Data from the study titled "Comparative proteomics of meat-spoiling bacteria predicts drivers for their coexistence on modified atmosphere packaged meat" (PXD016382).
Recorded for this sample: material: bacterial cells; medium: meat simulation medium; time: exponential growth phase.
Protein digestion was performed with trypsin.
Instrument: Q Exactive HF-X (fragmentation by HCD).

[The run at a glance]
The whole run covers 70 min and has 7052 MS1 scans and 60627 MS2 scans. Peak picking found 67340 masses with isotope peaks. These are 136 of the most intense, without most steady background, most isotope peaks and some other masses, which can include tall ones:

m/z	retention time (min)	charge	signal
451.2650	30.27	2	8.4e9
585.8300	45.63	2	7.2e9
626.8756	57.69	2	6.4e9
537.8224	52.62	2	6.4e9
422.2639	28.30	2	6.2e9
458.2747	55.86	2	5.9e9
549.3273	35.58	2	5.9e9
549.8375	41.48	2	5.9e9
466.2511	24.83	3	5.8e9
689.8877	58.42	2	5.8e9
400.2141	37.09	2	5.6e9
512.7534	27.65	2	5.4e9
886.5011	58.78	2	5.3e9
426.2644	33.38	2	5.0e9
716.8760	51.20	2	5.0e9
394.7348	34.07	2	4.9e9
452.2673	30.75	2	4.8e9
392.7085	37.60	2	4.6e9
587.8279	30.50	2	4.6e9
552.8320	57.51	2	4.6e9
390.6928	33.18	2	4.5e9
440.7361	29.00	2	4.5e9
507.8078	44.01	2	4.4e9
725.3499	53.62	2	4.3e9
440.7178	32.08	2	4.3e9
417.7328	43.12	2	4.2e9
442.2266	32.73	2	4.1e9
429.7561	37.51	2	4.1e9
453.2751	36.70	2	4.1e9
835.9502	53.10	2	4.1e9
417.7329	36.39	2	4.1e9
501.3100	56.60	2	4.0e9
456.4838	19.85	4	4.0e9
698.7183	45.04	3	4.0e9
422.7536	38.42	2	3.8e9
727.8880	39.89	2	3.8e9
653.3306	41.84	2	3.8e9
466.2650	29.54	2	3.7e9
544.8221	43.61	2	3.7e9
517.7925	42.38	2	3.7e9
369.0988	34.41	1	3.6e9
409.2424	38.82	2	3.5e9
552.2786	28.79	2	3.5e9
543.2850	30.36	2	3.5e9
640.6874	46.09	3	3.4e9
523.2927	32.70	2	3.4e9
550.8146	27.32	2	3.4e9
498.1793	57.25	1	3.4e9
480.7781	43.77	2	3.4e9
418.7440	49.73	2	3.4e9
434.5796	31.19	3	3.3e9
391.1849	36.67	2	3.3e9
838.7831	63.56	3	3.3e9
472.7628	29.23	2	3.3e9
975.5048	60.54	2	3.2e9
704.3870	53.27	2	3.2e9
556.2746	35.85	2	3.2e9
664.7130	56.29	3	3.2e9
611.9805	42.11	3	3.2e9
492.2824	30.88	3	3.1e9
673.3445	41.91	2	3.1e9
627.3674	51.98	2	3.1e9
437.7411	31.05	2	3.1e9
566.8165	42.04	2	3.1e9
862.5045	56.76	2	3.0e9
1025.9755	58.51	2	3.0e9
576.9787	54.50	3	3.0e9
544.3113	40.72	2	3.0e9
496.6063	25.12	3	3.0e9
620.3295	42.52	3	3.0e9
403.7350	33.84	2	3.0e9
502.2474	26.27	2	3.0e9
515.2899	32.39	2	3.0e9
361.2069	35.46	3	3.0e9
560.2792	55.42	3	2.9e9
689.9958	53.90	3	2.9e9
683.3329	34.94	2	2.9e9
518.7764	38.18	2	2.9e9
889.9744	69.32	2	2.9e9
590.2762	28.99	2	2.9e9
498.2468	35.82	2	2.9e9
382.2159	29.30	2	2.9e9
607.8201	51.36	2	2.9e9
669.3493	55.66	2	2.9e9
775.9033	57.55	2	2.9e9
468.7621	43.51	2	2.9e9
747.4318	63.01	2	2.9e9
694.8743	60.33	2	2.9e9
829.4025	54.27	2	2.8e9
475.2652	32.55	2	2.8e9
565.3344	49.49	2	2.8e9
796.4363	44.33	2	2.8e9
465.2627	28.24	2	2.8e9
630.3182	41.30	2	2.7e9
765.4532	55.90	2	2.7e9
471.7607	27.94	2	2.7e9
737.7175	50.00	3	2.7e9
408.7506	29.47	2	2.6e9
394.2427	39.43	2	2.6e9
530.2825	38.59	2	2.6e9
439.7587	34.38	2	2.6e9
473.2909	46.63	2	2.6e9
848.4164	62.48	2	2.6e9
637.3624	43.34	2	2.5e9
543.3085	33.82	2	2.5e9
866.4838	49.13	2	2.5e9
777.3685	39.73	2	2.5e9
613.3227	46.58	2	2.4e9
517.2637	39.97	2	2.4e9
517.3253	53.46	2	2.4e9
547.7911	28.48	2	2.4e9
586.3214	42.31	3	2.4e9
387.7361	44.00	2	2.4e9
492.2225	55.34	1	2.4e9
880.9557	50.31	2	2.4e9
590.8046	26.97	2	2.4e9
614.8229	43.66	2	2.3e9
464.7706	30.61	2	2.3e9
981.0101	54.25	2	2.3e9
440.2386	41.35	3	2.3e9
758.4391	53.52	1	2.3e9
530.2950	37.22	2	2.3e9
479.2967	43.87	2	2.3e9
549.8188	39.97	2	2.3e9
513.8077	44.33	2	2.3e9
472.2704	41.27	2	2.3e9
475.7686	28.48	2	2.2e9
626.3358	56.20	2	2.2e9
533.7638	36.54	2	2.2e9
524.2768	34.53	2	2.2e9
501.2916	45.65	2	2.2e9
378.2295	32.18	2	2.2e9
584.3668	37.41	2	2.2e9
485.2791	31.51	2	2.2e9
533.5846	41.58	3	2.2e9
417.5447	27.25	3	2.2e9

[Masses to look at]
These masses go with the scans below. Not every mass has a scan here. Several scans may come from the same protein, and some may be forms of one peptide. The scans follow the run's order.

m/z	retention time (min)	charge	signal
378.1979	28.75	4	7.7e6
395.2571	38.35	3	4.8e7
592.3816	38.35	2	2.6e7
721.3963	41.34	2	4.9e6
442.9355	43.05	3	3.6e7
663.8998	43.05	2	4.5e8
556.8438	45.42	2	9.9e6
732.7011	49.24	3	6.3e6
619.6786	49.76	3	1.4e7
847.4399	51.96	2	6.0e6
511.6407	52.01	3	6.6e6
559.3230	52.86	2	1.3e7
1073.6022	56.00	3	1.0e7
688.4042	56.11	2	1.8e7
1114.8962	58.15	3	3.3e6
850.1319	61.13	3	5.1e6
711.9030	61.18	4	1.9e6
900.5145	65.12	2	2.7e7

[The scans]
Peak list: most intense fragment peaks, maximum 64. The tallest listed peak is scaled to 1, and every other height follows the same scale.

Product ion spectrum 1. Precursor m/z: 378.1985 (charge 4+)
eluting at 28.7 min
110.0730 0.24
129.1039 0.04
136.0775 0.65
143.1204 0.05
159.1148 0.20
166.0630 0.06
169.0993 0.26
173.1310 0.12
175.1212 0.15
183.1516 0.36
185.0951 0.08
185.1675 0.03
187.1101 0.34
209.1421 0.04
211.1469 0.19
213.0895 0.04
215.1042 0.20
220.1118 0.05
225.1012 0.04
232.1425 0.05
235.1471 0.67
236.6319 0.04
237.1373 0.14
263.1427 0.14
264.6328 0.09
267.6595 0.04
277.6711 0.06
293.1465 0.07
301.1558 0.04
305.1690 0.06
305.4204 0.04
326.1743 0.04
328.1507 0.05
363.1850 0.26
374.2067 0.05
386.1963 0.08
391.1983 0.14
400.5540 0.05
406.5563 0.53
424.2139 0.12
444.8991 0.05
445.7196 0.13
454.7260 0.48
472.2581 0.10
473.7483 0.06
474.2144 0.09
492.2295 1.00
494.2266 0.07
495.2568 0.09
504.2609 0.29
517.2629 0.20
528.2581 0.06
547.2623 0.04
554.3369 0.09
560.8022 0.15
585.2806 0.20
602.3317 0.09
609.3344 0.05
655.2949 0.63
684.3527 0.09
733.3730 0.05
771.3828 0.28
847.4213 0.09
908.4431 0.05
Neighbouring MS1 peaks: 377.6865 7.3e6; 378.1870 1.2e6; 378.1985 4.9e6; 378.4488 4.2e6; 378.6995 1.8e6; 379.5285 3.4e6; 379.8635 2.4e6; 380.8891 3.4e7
Matched peaks: 175.1212 y1+ +R; 391.1983 y3+ +SE; 528.2581 y4+ +H; 264.6328 y4++; 585.2806 y5+ +G; 293.1465 y5++; 684.3527 y6+ +V; 771.3828 y7+ +S; 386.1963 y7++; 908.4431 y8+ +H; 454.7260 y8++; 504.2609 y9++ +V; 445.7196 y8-H2O++; 495.2568 y9-H2O++; 110.0730 immonium H
Best hit: IEKMVHSVGHSER with an M+1 precursor
Confidence in the match: 90%
Protein: Valine--tRNA ligase (valS, A0AAW8RCY7, Carnobacterium divergens)

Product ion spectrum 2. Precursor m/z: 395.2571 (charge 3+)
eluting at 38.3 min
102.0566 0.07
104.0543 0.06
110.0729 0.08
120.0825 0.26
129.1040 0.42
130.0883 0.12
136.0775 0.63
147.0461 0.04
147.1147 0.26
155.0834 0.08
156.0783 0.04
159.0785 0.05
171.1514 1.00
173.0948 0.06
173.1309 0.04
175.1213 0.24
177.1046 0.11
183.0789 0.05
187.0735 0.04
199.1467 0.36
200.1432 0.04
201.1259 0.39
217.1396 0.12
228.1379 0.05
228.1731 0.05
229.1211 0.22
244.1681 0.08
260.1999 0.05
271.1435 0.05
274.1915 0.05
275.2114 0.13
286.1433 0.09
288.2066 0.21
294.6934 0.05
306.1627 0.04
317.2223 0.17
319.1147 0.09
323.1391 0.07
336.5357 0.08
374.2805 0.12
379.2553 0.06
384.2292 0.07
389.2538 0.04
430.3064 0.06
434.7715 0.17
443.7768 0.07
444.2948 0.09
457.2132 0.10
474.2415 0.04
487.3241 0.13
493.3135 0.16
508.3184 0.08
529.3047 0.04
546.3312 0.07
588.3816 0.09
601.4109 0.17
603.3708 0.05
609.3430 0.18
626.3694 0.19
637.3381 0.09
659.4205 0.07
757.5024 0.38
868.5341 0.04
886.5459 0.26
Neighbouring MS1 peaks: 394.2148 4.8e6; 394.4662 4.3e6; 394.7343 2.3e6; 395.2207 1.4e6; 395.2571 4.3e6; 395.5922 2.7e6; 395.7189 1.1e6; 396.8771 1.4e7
Matched peaks: 147.1147 y1+ +K; 275.2114 y2+ +K; 374.2805 y3+ +V; 601.4109 y5+ +NI; 757.5024 y7+ +GV; 379.2553 y7++; 886.5459 y8+ +E; 443.7768 y8++; 493.3135 y9++ +V; 199.1467 b2+ +VV; 129.1040 y1-H2O+; 130.0883 y1-NH3+; 868.5341 y8-H2O+; 434.7715 y8-H2O++; 171.1514 a2+; 389.2538 p-H2O+++; 271.1435 GVN internal; 286.1433 VEG internal; 384.2292 GVNI internal; 102.0566 immonium E
Best hit: VVVEGVNIVKK
Confidence in the match: 99%
Protein: Large ribosomal subunit protein uL24 (rplX, A0AB35FZP4)

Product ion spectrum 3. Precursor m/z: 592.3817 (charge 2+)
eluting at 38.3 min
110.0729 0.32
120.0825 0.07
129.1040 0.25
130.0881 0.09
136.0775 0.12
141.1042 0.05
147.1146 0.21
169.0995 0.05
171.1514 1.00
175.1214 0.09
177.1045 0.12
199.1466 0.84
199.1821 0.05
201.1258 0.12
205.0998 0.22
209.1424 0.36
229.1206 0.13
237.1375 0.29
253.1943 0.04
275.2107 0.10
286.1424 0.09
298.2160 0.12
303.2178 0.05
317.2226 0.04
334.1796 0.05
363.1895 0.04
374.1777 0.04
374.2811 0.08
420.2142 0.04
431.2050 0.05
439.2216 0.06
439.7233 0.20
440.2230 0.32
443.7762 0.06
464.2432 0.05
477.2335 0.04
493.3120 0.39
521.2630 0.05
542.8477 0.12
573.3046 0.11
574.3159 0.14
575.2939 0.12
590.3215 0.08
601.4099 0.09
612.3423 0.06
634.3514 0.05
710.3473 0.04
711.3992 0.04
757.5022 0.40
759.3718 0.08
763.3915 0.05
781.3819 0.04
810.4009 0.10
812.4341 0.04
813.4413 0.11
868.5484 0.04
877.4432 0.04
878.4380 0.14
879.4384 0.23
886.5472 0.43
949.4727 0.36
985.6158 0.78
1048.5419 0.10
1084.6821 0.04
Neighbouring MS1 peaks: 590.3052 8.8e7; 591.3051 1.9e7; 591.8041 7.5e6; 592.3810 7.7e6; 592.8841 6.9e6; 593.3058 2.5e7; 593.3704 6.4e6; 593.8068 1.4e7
The same neutral mass as scan 2, in a different charge state and at about the same time. The peaks in common include that scan's y1+, y2+, y3+, y5+, y7+, y8+, y8++ and y9++.
Matched peaks: 147.1146 y1+ +K; 275.2107 y2+ +K; 374.2811 y3+ +V; 601.4099 y5+ +NI; 757.5022 y7+ +GV; 886.5472 y8+ +E; 443.7762 y8++; 985.6158 y9+ +V; 493.3120 y9++; 1084.6821 y10+ +V; 542.8477 y10++; 199.1466 b2+ +VV; 298.2160 b3+ +V; 129.1040 y1-H2O+; 130.0881 y1-NH3+; 171.1514 a2+; 201.1258 VE-CO internal; 229.1206 VE internal; 286.1424 VEG internal
Best hit: VVVEGVNIVKK
Confidence in the match: 99%
Protein: Large ribosomal subunit protein uL24 (rplX, A0AB35FZP4)
Probable co-eluting peptide: HVWELTGTDK [z=2] - 237.1375 b2+; 363.1895 y3+; 420.2142 y4+; 521.2630 y5+; 634.3514 y6+; 763.3915 y7+; 949.4727 y8+; 1048.5419 y9+

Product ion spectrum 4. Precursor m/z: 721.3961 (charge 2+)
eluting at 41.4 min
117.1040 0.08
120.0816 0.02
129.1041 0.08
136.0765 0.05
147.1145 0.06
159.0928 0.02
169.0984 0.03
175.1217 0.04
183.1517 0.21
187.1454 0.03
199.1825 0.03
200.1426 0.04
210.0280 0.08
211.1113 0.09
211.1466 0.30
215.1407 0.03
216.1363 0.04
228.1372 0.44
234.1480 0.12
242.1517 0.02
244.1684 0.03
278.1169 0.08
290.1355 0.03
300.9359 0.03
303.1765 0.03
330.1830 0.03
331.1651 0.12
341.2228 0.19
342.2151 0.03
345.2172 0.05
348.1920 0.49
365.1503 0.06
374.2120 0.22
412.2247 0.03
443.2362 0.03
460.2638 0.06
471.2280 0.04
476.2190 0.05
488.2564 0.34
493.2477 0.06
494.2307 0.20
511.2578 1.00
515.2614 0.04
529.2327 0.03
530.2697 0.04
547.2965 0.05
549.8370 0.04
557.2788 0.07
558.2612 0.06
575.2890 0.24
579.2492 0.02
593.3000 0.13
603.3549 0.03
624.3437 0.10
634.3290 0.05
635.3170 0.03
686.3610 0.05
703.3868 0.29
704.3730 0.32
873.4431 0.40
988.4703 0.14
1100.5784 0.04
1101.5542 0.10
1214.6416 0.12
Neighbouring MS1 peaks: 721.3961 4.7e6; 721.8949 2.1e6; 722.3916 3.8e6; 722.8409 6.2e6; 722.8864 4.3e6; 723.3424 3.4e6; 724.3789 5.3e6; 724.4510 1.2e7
Matched peaks: 147.1145 y1+ +K; 345.2172 y3+ +PT; 873.4431 y8+; 988.4703 y9+ +D; 1101.5542 y10+ +L; 1214.6416 y11+ +L; 228.1372 b2+ +VQ; 341.2228 b3+ +L; 129.1041 y1-H2O+; 211.1113 b2-NH3+; 200.1426 a2+; 529.2327 PSTNE internal
Best hit: VQLLDPSTNEPTK
Confidence in the match: 90%
Protein: Large ribosomal subunit protein uL24 (rplX, A0AB35FZP4)

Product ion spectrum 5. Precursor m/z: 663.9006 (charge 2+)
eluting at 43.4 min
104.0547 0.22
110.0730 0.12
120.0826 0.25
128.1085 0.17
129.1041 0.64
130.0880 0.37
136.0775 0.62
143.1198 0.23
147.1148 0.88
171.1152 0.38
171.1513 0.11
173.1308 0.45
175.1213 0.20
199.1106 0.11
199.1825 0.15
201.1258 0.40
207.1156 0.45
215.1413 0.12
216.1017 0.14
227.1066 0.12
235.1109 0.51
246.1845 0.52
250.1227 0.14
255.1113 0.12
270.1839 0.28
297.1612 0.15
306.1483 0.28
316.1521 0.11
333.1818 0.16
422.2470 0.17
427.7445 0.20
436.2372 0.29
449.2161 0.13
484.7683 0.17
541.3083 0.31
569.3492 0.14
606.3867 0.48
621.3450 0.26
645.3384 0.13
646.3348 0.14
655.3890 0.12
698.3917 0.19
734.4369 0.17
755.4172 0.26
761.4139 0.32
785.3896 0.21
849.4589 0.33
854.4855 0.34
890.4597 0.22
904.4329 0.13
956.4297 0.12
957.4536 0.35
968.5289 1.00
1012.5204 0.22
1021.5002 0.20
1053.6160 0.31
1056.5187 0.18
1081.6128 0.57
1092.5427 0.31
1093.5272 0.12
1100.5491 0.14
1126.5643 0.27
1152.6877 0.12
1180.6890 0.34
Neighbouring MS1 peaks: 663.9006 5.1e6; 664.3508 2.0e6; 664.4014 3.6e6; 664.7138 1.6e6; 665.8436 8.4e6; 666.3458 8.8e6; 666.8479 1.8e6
Matched peaks: 147.1148 y1+ +K; 246.1845 y2+ +V; 606.3867 y11++; 569.3492 b5+; 698.3917 b6+ +E; 755.4172 b7+ +G; 854.4855 b8+ +V; 427.7445 b8++; 968.5289 b9+ +N; 484.7683 b9++; 1081.6128 b10+ +I; 541.3083 b10++; 1180.6890 b11+ +V; 129.1041 y1-H2O+; 130.0880 y1-NH3+; 255.1113 b2-NH3+; 1053.6160 a10+; 1152.6877 a11+; 655.3890 p-NH3++
Best hit: DRVVVEGVNIVK
Confidence in the match: 99%
Protein: Large ribosomal subunit protein uL24 (rplX, A0AB35FZP4)
Probable co-eluting peptide: VTNYDLAQFQK [z=2] - 201.1258 b2+; 422.2470 y3+; 621.3450 y5+; 849.4589 y7+; 1012.5204 y8+; 1126.5643 y9+

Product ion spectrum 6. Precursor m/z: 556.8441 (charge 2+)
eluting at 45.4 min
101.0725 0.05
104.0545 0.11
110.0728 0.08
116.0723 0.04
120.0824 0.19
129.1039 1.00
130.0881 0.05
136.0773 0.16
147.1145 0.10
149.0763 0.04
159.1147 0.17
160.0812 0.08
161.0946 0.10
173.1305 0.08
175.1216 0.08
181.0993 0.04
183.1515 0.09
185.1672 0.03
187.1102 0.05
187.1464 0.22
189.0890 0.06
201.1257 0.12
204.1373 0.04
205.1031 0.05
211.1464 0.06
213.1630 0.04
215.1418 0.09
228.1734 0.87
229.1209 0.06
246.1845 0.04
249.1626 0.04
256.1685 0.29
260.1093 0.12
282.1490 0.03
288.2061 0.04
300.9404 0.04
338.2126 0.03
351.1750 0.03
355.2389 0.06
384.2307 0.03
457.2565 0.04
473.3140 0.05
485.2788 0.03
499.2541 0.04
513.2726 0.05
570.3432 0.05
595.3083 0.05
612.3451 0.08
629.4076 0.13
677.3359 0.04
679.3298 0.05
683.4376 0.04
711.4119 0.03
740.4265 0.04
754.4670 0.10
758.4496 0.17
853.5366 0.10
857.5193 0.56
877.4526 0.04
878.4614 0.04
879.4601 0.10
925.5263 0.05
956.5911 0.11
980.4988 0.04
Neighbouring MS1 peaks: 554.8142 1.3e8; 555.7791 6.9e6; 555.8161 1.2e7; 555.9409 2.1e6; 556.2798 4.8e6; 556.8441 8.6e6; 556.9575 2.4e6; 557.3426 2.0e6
Compared with scan 5, the neutral mass is about 214.11 Da lighter. Shared peaks include that scan's y1+ and y2+. Moved by the same mass: that scan's b5+ to 355.2389 (b3+ here).
Matched peaks: 147.1145 y1+ +K; 246.1845 y2+ +V; 473.3140 y4+ +NI; 629.4076 y6+ +GV; 758.4496 y7+ +E; 857.5193 y8+ +V; 956.5911 y9+ +V; 256.1685 b2+ +(+57.02)-VV; 355.2389 b3+ +V; 130.0881 y1-NH3+; 129.1039 a1+; 228.1734 a2+; 185.1672 IV-CO internal; 201.1257 VE-CO internal; 213.1630 IV internal; 229.1209 VE internal; 384.2307 GVNI internal
Best hit: (+57.02)-VVVEGVNIVK
Confidence in the match: 85%
Protein: Large ribosomal subunit protein uL24 (rplX, A0AB35FZP4)

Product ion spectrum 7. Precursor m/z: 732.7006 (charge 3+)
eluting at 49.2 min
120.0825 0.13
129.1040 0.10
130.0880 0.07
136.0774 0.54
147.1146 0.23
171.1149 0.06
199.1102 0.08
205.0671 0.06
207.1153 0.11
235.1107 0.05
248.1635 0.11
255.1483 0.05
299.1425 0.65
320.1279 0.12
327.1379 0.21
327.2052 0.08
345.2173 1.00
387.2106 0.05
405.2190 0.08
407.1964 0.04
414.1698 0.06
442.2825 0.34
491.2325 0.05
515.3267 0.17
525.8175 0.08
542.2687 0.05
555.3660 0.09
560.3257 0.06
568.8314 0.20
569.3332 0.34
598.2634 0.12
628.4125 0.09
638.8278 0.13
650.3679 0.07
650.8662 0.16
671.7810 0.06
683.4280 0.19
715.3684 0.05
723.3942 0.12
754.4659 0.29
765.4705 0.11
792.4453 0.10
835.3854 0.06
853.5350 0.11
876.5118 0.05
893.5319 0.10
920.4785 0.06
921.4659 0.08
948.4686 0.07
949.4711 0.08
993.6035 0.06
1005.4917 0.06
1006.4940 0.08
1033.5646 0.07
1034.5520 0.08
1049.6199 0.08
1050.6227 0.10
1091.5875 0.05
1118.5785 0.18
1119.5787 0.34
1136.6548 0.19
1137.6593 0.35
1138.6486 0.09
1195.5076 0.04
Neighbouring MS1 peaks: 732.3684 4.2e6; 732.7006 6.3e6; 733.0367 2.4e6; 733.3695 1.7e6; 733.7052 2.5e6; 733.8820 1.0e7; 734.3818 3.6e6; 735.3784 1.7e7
Matched peaks: 442.2825 y4+; 555.3660 y5+ +I; 683.4280 y6+ +Q; 754.4659 y7+ +A; 853.5350 y8+ +V; 650.3679 y12++; 199.1102 b2+ +TP; 598.2634 b11++; 671.7810 b12++ +M(+15.99); 171.1149 a2+; 650.8662 y12++ 13C
Best hit: TPEMHADNLEGM(+15.99)VAQIPGIR with an M+1 precursor
Confidence in the match: 90%
Protein: Alpha-ketoacid dehydrogenase subunit beta (KII88_07215, A0AB35G0L2)

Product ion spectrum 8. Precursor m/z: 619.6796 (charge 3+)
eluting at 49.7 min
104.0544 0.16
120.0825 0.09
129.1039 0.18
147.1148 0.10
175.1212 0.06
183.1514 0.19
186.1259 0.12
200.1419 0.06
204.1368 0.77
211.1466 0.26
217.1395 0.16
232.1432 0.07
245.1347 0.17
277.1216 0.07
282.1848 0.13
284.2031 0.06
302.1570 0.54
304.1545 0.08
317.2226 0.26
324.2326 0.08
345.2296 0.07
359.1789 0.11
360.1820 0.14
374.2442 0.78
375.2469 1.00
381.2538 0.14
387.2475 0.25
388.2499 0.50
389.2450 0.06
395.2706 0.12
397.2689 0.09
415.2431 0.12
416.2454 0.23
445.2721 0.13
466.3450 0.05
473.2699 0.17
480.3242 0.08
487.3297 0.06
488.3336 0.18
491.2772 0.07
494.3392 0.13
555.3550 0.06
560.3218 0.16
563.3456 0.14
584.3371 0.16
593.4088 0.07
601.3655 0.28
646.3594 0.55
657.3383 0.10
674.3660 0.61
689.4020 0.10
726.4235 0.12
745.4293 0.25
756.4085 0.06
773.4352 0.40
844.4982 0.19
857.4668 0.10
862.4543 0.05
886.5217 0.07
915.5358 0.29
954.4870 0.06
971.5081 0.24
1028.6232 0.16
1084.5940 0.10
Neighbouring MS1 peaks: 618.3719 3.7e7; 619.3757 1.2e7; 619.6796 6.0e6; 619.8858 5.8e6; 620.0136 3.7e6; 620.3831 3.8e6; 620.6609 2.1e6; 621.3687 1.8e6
Matched peaks: 175.1212 y1+ +R; 232.1432 y2+ +G; 345.2296 y3+ +L; 560.3218 y5+ +SQ; 674.3660 y6+ +N; 773.4352 y7+ +V; 886.5217 y8+ +I; 200.1419 b2+ +KA; 555.3550 b5+ +LEL; 726.4235 b7+ +GN; 857.4668 b8+ +M; 971.5081 b9+ +N; 1084.5940 b10+ +I; 657.3383 y6-NH3+; 756.4085 y7-NH3+; 954.4870 b9-NH3+; 104.0544 immonium M
Best hit: KALELGNMNIVNSQLGR
Confidence in the match: 99%
Protein: Riboflavin biosynthesis protein (ribF, A0AB35FX49)

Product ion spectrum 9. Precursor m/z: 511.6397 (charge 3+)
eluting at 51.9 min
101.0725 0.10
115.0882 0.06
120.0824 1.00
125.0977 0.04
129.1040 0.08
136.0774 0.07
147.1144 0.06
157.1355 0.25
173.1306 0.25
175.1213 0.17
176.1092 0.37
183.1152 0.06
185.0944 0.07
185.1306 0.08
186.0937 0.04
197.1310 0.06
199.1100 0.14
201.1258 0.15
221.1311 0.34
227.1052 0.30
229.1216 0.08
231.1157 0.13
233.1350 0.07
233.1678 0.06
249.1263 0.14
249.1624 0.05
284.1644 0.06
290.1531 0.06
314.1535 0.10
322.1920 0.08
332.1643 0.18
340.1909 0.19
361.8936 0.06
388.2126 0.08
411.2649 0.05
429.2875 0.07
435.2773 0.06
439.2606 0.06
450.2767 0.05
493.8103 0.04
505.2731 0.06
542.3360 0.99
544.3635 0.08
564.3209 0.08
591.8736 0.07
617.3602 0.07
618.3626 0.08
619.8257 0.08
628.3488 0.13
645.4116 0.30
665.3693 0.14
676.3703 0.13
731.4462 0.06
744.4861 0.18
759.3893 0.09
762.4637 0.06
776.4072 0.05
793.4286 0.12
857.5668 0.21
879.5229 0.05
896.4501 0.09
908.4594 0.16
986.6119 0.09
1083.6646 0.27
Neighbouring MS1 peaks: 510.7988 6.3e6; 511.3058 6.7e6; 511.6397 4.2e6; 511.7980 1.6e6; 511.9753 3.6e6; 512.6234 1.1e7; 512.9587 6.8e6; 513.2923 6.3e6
Matched peaks: 175.1213 y1+ +R; 544.3635 y4+ +QLK; 645.4116 y5+ +T; 744.4861 y6+ +V; 857.5668 y7+ +L; 429.2875 y7++; 986.6119 y8+ +E; 493.8103 y8++; 1083.6646 y9+ +P; 542.3360 y9++; 591.8736 y10++ +V; 249.1263 b2+ +FT; 231.1157 b2-H2O+; 332.1643 b3-H2O+; 221.1311 a2+; 173.1306 TV-CO internal; 183.1152 TV-H2O internal; 197.1310 VP internal; 199.1100 PE-CO internal; 201.1258 TV internal; 227.1052 PE internal; 340.1909 PEL internal; 439.2606 VPEL internal; 101.0725 immonium Q; 120.0824 immonium F
Best hit: FTTVPELVTQLKR with an M+1 precursor
Confidence in the match: 99%
Protein: Riboflavin biosynthesis protein (ribF, A0AB35FX49)

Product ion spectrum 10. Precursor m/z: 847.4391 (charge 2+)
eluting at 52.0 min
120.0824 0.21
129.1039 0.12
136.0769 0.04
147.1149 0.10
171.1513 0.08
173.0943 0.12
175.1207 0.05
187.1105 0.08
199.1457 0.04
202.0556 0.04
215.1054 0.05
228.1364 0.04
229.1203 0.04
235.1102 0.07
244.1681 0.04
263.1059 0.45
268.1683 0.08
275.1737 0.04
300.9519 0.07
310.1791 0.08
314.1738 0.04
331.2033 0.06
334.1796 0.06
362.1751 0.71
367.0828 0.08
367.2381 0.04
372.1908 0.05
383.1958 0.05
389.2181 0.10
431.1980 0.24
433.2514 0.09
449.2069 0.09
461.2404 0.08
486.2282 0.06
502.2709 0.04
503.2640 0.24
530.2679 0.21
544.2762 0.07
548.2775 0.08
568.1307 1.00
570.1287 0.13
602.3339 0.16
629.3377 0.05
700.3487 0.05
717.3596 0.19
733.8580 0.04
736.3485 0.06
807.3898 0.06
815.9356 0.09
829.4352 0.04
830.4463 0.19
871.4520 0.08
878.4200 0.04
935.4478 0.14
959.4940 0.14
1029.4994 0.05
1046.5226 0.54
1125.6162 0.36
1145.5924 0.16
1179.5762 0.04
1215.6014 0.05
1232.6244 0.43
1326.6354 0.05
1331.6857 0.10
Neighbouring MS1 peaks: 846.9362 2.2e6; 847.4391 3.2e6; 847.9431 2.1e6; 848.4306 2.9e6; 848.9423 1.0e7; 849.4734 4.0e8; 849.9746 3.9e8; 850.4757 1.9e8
Matched peaks: 147.1149 y1+ +K; 275.1737 y2+ +Q; 389.2181 y3+ +N; 503.2640 y4+ +N; 602.3339 y5+ +V; 717.3596 y6+ +D; 830.4463 y7+ +L; 959.4940 y8+ +E; 1046.5226 y9+ +S; 1145.5924 y10+ +V; 1232.6244 y11+ +S; 1331.6857 y12+ +V; 263.1059 b2+ +FD; 362.1751 b3+ +V; 461.2404 b4+ +V; 548.2775 b5+ +S; 129.1039 y1-H2O+; 372.1908 y3-NH3+; 1029.4994 y9-NH3+; 1215.6014 y11-NH3+; 530.2679 b5-H2O+; 629.3377 b6-H2O+; 235.1102 a2+; 334.1796 a3+; 433.2514 a4+; 171.1513 VV-CO internal; 187.1105 VS internal; 199.1457 VV internal; 215.1054 DV internal; 229.1203 LD internal; 314.1738 DVV internal; 120.0824 immonium F
Best hit: FDVVSVSELDVNNQK with an M+1 precursor
Confidence in the match: 99%
Protein: Riboflavin biosynthesis protein (ribF, A0AB35FX49)

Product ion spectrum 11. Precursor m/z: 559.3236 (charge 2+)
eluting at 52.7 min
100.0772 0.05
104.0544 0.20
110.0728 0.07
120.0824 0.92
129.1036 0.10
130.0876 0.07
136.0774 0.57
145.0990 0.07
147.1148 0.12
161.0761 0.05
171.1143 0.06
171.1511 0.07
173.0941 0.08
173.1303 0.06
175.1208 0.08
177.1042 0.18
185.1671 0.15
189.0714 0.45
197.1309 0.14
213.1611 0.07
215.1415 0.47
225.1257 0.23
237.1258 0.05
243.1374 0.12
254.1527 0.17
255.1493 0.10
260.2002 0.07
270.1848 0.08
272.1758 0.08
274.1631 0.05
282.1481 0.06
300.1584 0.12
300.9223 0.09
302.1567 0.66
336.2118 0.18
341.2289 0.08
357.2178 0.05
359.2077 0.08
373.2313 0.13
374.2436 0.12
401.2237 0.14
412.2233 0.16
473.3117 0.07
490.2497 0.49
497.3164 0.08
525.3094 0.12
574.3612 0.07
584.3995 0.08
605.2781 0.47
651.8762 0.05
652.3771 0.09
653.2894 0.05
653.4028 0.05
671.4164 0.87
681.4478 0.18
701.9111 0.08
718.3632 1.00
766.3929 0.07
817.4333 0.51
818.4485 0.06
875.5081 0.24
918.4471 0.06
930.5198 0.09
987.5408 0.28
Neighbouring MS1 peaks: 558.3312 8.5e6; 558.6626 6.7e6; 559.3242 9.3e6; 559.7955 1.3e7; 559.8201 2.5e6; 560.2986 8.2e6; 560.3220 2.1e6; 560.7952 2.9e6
Matched peaks: 147.1148 y1+ +K; 260.2002 y2+ +I; 374.2436 y3+ +N; 473.3117 y4+ +V; 574.3612 y5+ +T; 671.4164 y6+ +P; 336.2118 y6++; 875.5081 y8+ +GF; 243.1374 b2+ +EL; 300.1584 b3+ +G; 129.1036 y1-H2O+; 130.0876 y1-NH3+; 357.2178 y3-NH3+; 653.4028 y6-H2O+; 225.1257 b2-H2O+; 282.1481 b3-H2O+; 215.1415 a2+; 412.2233 PTVN internal; 525.3094 PTVNI internal; 120.0824 immonium F
Best hit: ELGFPTVNIK
Confidence in the match: 99%
Protein: Riboflavin biosynthesis protein (ribF, A0AB35FX49)
Probable co-eluting peptide: MGLVLDMSPR [z=2] - 175.1208 y1+; 189.0714 b2+; 272.1758 y2+; 302.1567 b3+; 359.2077 y3+; 401.2237 b4+; 490.2497 y4+; 605.2781 y5+; 718.3632 y6+; 817.4333 y7+; 930.5198 y8+; 987.5408 y9+

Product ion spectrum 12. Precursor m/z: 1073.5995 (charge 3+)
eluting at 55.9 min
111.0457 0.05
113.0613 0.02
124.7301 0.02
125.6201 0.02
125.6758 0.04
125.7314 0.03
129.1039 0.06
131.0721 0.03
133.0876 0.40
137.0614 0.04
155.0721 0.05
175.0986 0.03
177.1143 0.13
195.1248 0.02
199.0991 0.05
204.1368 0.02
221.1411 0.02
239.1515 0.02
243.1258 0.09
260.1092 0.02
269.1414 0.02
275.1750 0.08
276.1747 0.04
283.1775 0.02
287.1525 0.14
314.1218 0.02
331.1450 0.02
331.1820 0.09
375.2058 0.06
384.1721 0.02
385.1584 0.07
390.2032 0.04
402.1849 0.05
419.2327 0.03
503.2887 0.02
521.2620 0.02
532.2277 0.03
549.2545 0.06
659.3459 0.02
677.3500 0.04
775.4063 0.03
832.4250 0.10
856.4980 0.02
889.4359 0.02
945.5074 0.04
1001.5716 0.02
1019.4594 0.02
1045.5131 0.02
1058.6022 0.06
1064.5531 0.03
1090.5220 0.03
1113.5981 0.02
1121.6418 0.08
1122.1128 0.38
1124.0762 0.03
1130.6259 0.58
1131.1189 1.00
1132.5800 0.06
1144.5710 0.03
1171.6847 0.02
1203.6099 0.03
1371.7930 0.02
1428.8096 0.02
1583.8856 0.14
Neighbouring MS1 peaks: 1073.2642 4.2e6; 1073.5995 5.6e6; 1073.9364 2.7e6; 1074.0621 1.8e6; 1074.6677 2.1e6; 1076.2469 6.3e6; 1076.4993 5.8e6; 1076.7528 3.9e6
Matched peaks: none
Best hit: no peptide assigned

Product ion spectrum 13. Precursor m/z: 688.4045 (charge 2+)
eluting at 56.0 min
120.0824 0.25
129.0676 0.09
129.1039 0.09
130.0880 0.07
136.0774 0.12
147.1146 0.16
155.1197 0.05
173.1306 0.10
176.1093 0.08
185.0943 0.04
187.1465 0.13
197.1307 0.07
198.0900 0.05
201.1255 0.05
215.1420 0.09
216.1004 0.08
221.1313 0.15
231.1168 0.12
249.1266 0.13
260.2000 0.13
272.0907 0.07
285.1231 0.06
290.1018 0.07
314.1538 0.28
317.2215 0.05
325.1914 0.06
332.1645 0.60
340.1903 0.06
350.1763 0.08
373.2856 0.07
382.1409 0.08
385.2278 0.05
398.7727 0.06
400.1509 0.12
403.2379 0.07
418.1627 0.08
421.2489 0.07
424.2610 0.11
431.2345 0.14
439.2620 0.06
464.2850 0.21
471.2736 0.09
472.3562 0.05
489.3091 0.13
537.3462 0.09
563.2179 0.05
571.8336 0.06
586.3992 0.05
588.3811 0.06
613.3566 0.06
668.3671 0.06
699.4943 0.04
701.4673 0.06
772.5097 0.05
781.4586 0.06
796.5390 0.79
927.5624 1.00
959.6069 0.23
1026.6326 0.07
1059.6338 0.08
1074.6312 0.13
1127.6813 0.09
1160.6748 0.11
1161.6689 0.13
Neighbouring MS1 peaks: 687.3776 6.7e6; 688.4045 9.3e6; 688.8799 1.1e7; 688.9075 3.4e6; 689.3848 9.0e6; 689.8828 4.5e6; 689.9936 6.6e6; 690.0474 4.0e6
Matched peaks: 147.1146 y1+ +K; 260.2000 y2+ +L; 489.3091 y4+ +TQ; 588.3811 y5+ +V; 701.4673 y6+ +L; 927.5624 y8+ +PE; 464.2850 y8++; 1026.6326 y9+ +V; 1127.6813 y10+ +T; 249.1266 b2+ +FT; 350.1763 b3+ +T; 129.1039 y1-H2O+; 130.0880 y1-NH3+; 231.1168 b2-H2O+; 332.1645 b3-H2O+; 431.2345 b4-H2O+; 221.1313 a2+; 173.1306 TV-CO internal; 197.1307 VP internal; 201.1255 TV internal; 340.1903 PEL internal; 439.2620 VPEL internal; 668.3671 PELVTQ internal; 120.0824 immonium F
Best hit: FTTVPELVTQLK
Confidence in the match: 99%
Protein: Riboflavin biosynthesis protein (ribF, A0AB35FX49)
Probable co-eluting peptide: AGSSDYPLNVILK [z=2] - 129.0676 b2+; 216.1004 b3+; 373.2856 y3+; 418.1627 b5+; 472.3562 y4+; 586.3992 y5+; 796.5390 y7+; 959.6069 y8+; 1074.6312 y9+; 1161.6689 y10+

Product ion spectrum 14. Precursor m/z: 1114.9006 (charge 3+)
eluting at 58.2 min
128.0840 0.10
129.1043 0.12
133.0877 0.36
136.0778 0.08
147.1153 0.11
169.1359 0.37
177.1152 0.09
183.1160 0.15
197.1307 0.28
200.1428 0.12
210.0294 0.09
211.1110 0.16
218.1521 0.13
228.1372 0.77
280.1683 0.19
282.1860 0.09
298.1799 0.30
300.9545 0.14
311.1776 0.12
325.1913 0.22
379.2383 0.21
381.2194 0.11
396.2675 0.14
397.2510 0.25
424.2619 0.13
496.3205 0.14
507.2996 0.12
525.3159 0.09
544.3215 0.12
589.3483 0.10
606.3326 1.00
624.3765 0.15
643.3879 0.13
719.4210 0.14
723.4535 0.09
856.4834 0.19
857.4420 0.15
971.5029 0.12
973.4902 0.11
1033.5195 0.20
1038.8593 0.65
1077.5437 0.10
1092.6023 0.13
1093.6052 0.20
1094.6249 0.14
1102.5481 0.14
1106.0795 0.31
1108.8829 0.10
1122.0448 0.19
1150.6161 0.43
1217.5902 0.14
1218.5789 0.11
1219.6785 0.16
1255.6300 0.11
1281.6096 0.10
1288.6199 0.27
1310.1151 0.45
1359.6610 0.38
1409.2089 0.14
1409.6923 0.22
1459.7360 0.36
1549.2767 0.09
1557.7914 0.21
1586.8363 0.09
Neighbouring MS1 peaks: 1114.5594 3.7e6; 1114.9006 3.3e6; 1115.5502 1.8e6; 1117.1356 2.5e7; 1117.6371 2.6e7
Matched peaks: 147.1153 y1+ +K; 218.1521 y2+ +A; 381.2194 y3+ +Y; 606.3326 y5+ +PQ; 719.4210 y6+ +L; 856.4834 y7+ +H; 971.5029 y8+ +D; 1102.5481 y9+ +M; 1217.5902 y10+ +D; 1288.6199 y11+ +A; 1122.0448 y20++; 1281.6096 y23++ +GFD; 1310.1151 y24++ +G; 1359.6610 y25++ +V; 1409.2089 y26++ +V; 1459.7360 y27++ +T; 1557.7914 y29++ +PV; 1038.8593 y29+++; 228.1372 b2+ +LN; 325.1913 b3+ +P; 424.2619 b4+ +V; 525.3159 b5+ +T; 624.3765 b6+ +V; 723.4535 b7+ +V; 129.1043 y1-H2O+; 1549.2767 y29-NH3++; 211.1110 b2-NH3+; 507.2996 b5-H2O+; 200.1428 a2+; 396.2675 a4+; 1108.8829 p-NH3+++; 169.1359 PV-CO internal; 197.1307 PV internal; 280.1683 PVT-H2O internal; 298.1799 PVT internal; 311.1776 NPV internal; 397.2510 PVTV internal; 496.3205 PVTVV internal; 136.0778 immonium Y
Best hit: LNPVTVVGGFDHVYGGDVNIADMDHLPQYAK with an M+1 precursor
Confidence in the match: 99%
Protein: Riboflavin biosynthesis protein (ribF, A0AB35FX49)

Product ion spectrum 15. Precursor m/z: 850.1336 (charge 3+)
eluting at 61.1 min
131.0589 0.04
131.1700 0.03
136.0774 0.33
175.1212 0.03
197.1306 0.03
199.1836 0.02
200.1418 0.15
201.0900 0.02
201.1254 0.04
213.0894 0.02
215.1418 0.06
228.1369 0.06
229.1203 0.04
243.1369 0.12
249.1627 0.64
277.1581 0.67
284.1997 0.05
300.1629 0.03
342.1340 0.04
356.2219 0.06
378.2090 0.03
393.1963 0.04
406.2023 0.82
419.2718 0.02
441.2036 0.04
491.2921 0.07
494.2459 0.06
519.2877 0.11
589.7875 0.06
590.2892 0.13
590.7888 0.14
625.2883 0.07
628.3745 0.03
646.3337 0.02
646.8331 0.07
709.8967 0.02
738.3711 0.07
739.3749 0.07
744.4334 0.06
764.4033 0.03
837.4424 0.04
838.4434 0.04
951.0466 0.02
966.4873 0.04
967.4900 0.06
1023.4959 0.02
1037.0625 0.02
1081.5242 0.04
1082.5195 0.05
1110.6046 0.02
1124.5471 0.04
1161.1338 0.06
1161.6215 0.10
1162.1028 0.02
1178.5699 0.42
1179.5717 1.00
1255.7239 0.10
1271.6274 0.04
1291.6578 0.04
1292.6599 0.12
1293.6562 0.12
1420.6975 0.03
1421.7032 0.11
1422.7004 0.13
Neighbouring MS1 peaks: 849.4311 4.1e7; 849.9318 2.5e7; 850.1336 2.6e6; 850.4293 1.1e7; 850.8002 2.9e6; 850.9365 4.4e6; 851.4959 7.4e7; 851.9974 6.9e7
Matched peaks: 764.4033 y6+; 951.0466 y16++; 1037.0625 y18++ +GD; 1110.6046 y19++ +F; 1161.1338 y20++ +T; 228.1369 b2+ +NI; 200.1418 a2+
Best hit: NITFGDTRPITVEINILDFNQK
Confidence in the match: 60%
Protein: Riboflavin biosynthesis protein (ribF, A0AB35FX49), if the peptide is right
Probable co-eluting peptide: YLELPDEVLMTSMR [z=2] - 175.1212 y1+; 277.1581 b2+; 393.1963 y3+; 406.2023 b3+; 494.2459 y4+; 519.2877 b4+; 625.2883 y5+; 738.3711 y6+; 837.4424 y7+; 966.4873 y8+; 1178.5699 y10+; 1291.6578 y11+; 1420.6975 y12+

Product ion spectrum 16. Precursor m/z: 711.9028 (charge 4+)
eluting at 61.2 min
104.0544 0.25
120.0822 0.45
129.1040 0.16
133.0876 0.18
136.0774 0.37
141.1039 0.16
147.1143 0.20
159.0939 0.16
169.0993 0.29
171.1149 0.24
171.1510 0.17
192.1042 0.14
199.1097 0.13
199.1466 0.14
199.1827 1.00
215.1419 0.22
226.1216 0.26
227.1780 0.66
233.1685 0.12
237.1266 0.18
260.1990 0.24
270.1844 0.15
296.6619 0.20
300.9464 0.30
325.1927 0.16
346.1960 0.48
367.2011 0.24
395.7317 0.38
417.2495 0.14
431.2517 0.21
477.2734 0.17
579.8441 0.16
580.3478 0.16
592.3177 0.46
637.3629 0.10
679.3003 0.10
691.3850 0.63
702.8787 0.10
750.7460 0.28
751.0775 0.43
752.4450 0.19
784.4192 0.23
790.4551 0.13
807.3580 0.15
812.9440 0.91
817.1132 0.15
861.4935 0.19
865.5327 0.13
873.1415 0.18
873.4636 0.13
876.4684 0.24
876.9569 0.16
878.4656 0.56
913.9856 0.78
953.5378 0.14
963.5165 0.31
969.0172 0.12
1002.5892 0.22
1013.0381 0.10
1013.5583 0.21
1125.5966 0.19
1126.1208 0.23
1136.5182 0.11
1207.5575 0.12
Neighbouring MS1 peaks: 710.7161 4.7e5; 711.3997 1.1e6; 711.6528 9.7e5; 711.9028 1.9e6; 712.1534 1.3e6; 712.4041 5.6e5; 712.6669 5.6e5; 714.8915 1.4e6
Matched peaks: 147.1143 y1+ +K; 260.1990 y2+ +I; 752.4450 y7+; 865.5327 y8+ +L; 1002.5892 y9+ +H; 579.8441 y11++ +GV; 637.3629 y12++ +D; 784.4192 y14++ +FF; 812.9440 y15++ +G; 878.4656 y16++ +M; 913.9856 y17++ +A; 963.5165 y18++ +V; 1013.0381 y19++ +V; 1125.5966 y21++ +PQ; 750.7460 y21+++; 227.1780 b2+ +IL; 129.1040 y1-H2O+; 199.1827 a2+; 141.1039 PA-CO internal; 169.0993 PA internal; 171.1149 VA internal; 171.1510 VV-CO internal; 199.1097 PT internal; 199.1466 VV internal; 226.1216 PQ internal; 270.1844 VVA internal; 325.1927 PQV internal; 367.2011 PAPT internal; 592.3177 PAPTPQ internal; 104.0544 immonium M; 120.0822 immonium F; 580.3478 y11++ 13C; 751.0775 y21+++ 13C
Best hit: ILPAPTPQVVAMGFFDGVHLGHQAVIK with an M+2 precursor
Confidence in the match: 99%
Protein: Riboflavin biosynthesis protein (ribF, A0AB35FX49)

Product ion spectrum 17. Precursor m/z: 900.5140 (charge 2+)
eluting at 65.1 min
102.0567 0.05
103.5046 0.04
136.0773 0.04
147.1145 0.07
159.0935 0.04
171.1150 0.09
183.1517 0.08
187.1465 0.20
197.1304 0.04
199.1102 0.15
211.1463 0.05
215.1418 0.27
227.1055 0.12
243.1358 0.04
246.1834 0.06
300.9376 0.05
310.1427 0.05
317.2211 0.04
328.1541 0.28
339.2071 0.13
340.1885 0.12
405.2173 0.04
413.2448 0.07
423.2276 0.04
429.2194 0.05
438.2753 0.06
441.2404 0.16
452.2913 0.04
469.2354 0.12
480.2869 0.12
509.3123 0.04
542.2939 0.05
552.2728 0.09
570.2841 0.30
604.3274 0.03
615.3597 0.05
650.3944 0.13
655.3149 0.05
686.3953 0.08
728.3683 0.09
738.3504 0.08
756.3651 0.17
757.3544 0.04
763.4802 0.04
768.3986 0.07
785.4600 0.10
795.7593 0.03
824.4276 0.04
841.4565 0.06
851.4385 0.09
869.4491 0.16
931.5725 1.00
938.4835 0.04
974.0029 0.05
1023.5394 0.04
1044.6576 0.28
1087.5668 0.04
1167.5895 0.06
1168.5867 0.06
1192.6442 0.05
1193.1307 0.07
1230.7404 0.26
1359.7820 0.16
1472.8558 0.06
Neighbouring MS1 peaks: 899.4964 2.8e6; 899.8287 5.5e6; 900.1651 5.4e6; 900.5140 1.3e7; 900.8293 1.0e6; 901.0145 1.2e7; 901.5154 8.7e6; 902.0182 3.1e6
Matched peaks: 147.1145 y1+ +K; 246.1834 y2+ +V; 317.2211 y3+ +A; 480.2869 y4+ +Y; 650.3944 y6+ +GI; 763.4802 y7+ +I; 931.5725 y9+ +PA; 1044.6576 y10+ +L; 1230.7404 y11+ +W; 1359.7820 y12+ +E; 1472.8558 y13+ +L; 199.1102 b2+ +TP; 328.1541 b3+ +E; 441.2404 b4+ +L; 570.2841 b5+ +E; 756.3651 b6+ +W; 869.4491 b7+ +L; 310.1427 b3-H2O+; 423.2276 b4-H2O+; 552.2728 b5-H2O+; 738.3504 b6-H2O+; 851.4385 b7-H2O+; 171.1150 a2+; 413.2448 a4+; 728.3683 a6+; 841.4565 a7+; 183.1517 LP-CO internal; 211.1463 LP internal; 215.1418 EL-CO internal; 227.1055 PE internal; 243.1358 EL internal; 339.2071 PAIG internal; 340.1885 PEL internal; 405.2173 GIYA internal; 429.2194 LEW internal; 452.2913 PAIGI internal; 469.2354 PELE internal; 615.3597 PAIGIY internal; 655.3149 PELEW internal; 768.3986 PELEWL internal; 102.0567 immonium E; 136.0773 immonium Y; 159.0935 immonium W
Best hit: TPELEWLPAIGIYAVK
Confidence in the match: 99%
Protein: Riboflavin biosynthesis protein (ribF, A0AB35FX49)

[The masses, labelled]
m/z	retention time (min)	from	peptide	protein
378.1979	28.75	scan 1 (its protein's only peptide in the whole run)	IEKMVHSVGHSER with an M+1 precursor	valS (rests on one peptide)
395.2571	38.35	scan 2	VVVEGVNIVKK	rplX
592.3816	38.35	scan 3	VVVEGVNIVKK	rplX
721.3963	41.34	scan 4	VQLLDPSTNEPTK	rplX
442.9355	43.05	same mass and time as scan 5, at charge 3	DRVVVEGVNIVK	rplX
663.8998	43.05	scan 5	DRVVVEGVNIVK	rplX
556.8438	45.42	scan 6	(+57.02)-VVVEGVNIVK	rplX
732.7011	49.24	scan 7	TPEMHADNLEGM(+15.99)VAQIPGIR with an M+1 precursor	Alpha-ketoacid dehydrogenase subunit beta (A0AB35G0L2)
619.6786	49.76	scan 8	KALELGNMNIVNSQLGR	ribF
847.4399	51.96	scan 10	FDVVSVSELDVNNQK with an M+1 precursor	ribF
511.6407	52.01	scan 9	FTTVPELVTQLKR with an M+1 precursor	ribF
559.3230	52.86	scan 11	ELGFPTVNIK	ribF
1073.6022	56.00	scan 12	unknown	-
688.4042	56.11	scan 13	FTTVPELVTQLK	ribF
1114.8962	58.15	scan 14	LNPVTVVGGFDHVYGGDVNIADMDHLPQYAK with an M+1 precursor	ribF
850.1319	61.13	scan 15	NITFGDTRPITVEINILDFNQK (uncertain)	ribF, if the peptide is right
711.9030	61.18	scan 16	ILPAPTPQVVAMGFFDGVHLGHQAVIK with an M+2 precursor	ribF
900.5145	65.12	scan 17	TPELEWLPAIGIYAVK	ribF

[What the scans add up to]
- Scans 2, 3, 4, 5 and 6: 4 peptides of Large ribosomal subunit protein uL24 (rplX, A0AB35FZP4). These scans cover residues 31-43 and 68-80 of its 102 residues.
- Scans 8, 9, 10, 11, 13, 14, 16 and 17: 8 peptides of Riboflavin biosynthesis protein (ribF, A0AB35FX49). These scans cover residues 15-41, 120-150, 153-167, 175-191, 208-233 and 291-303 of its 316 residues. Scan 15 may belong here too.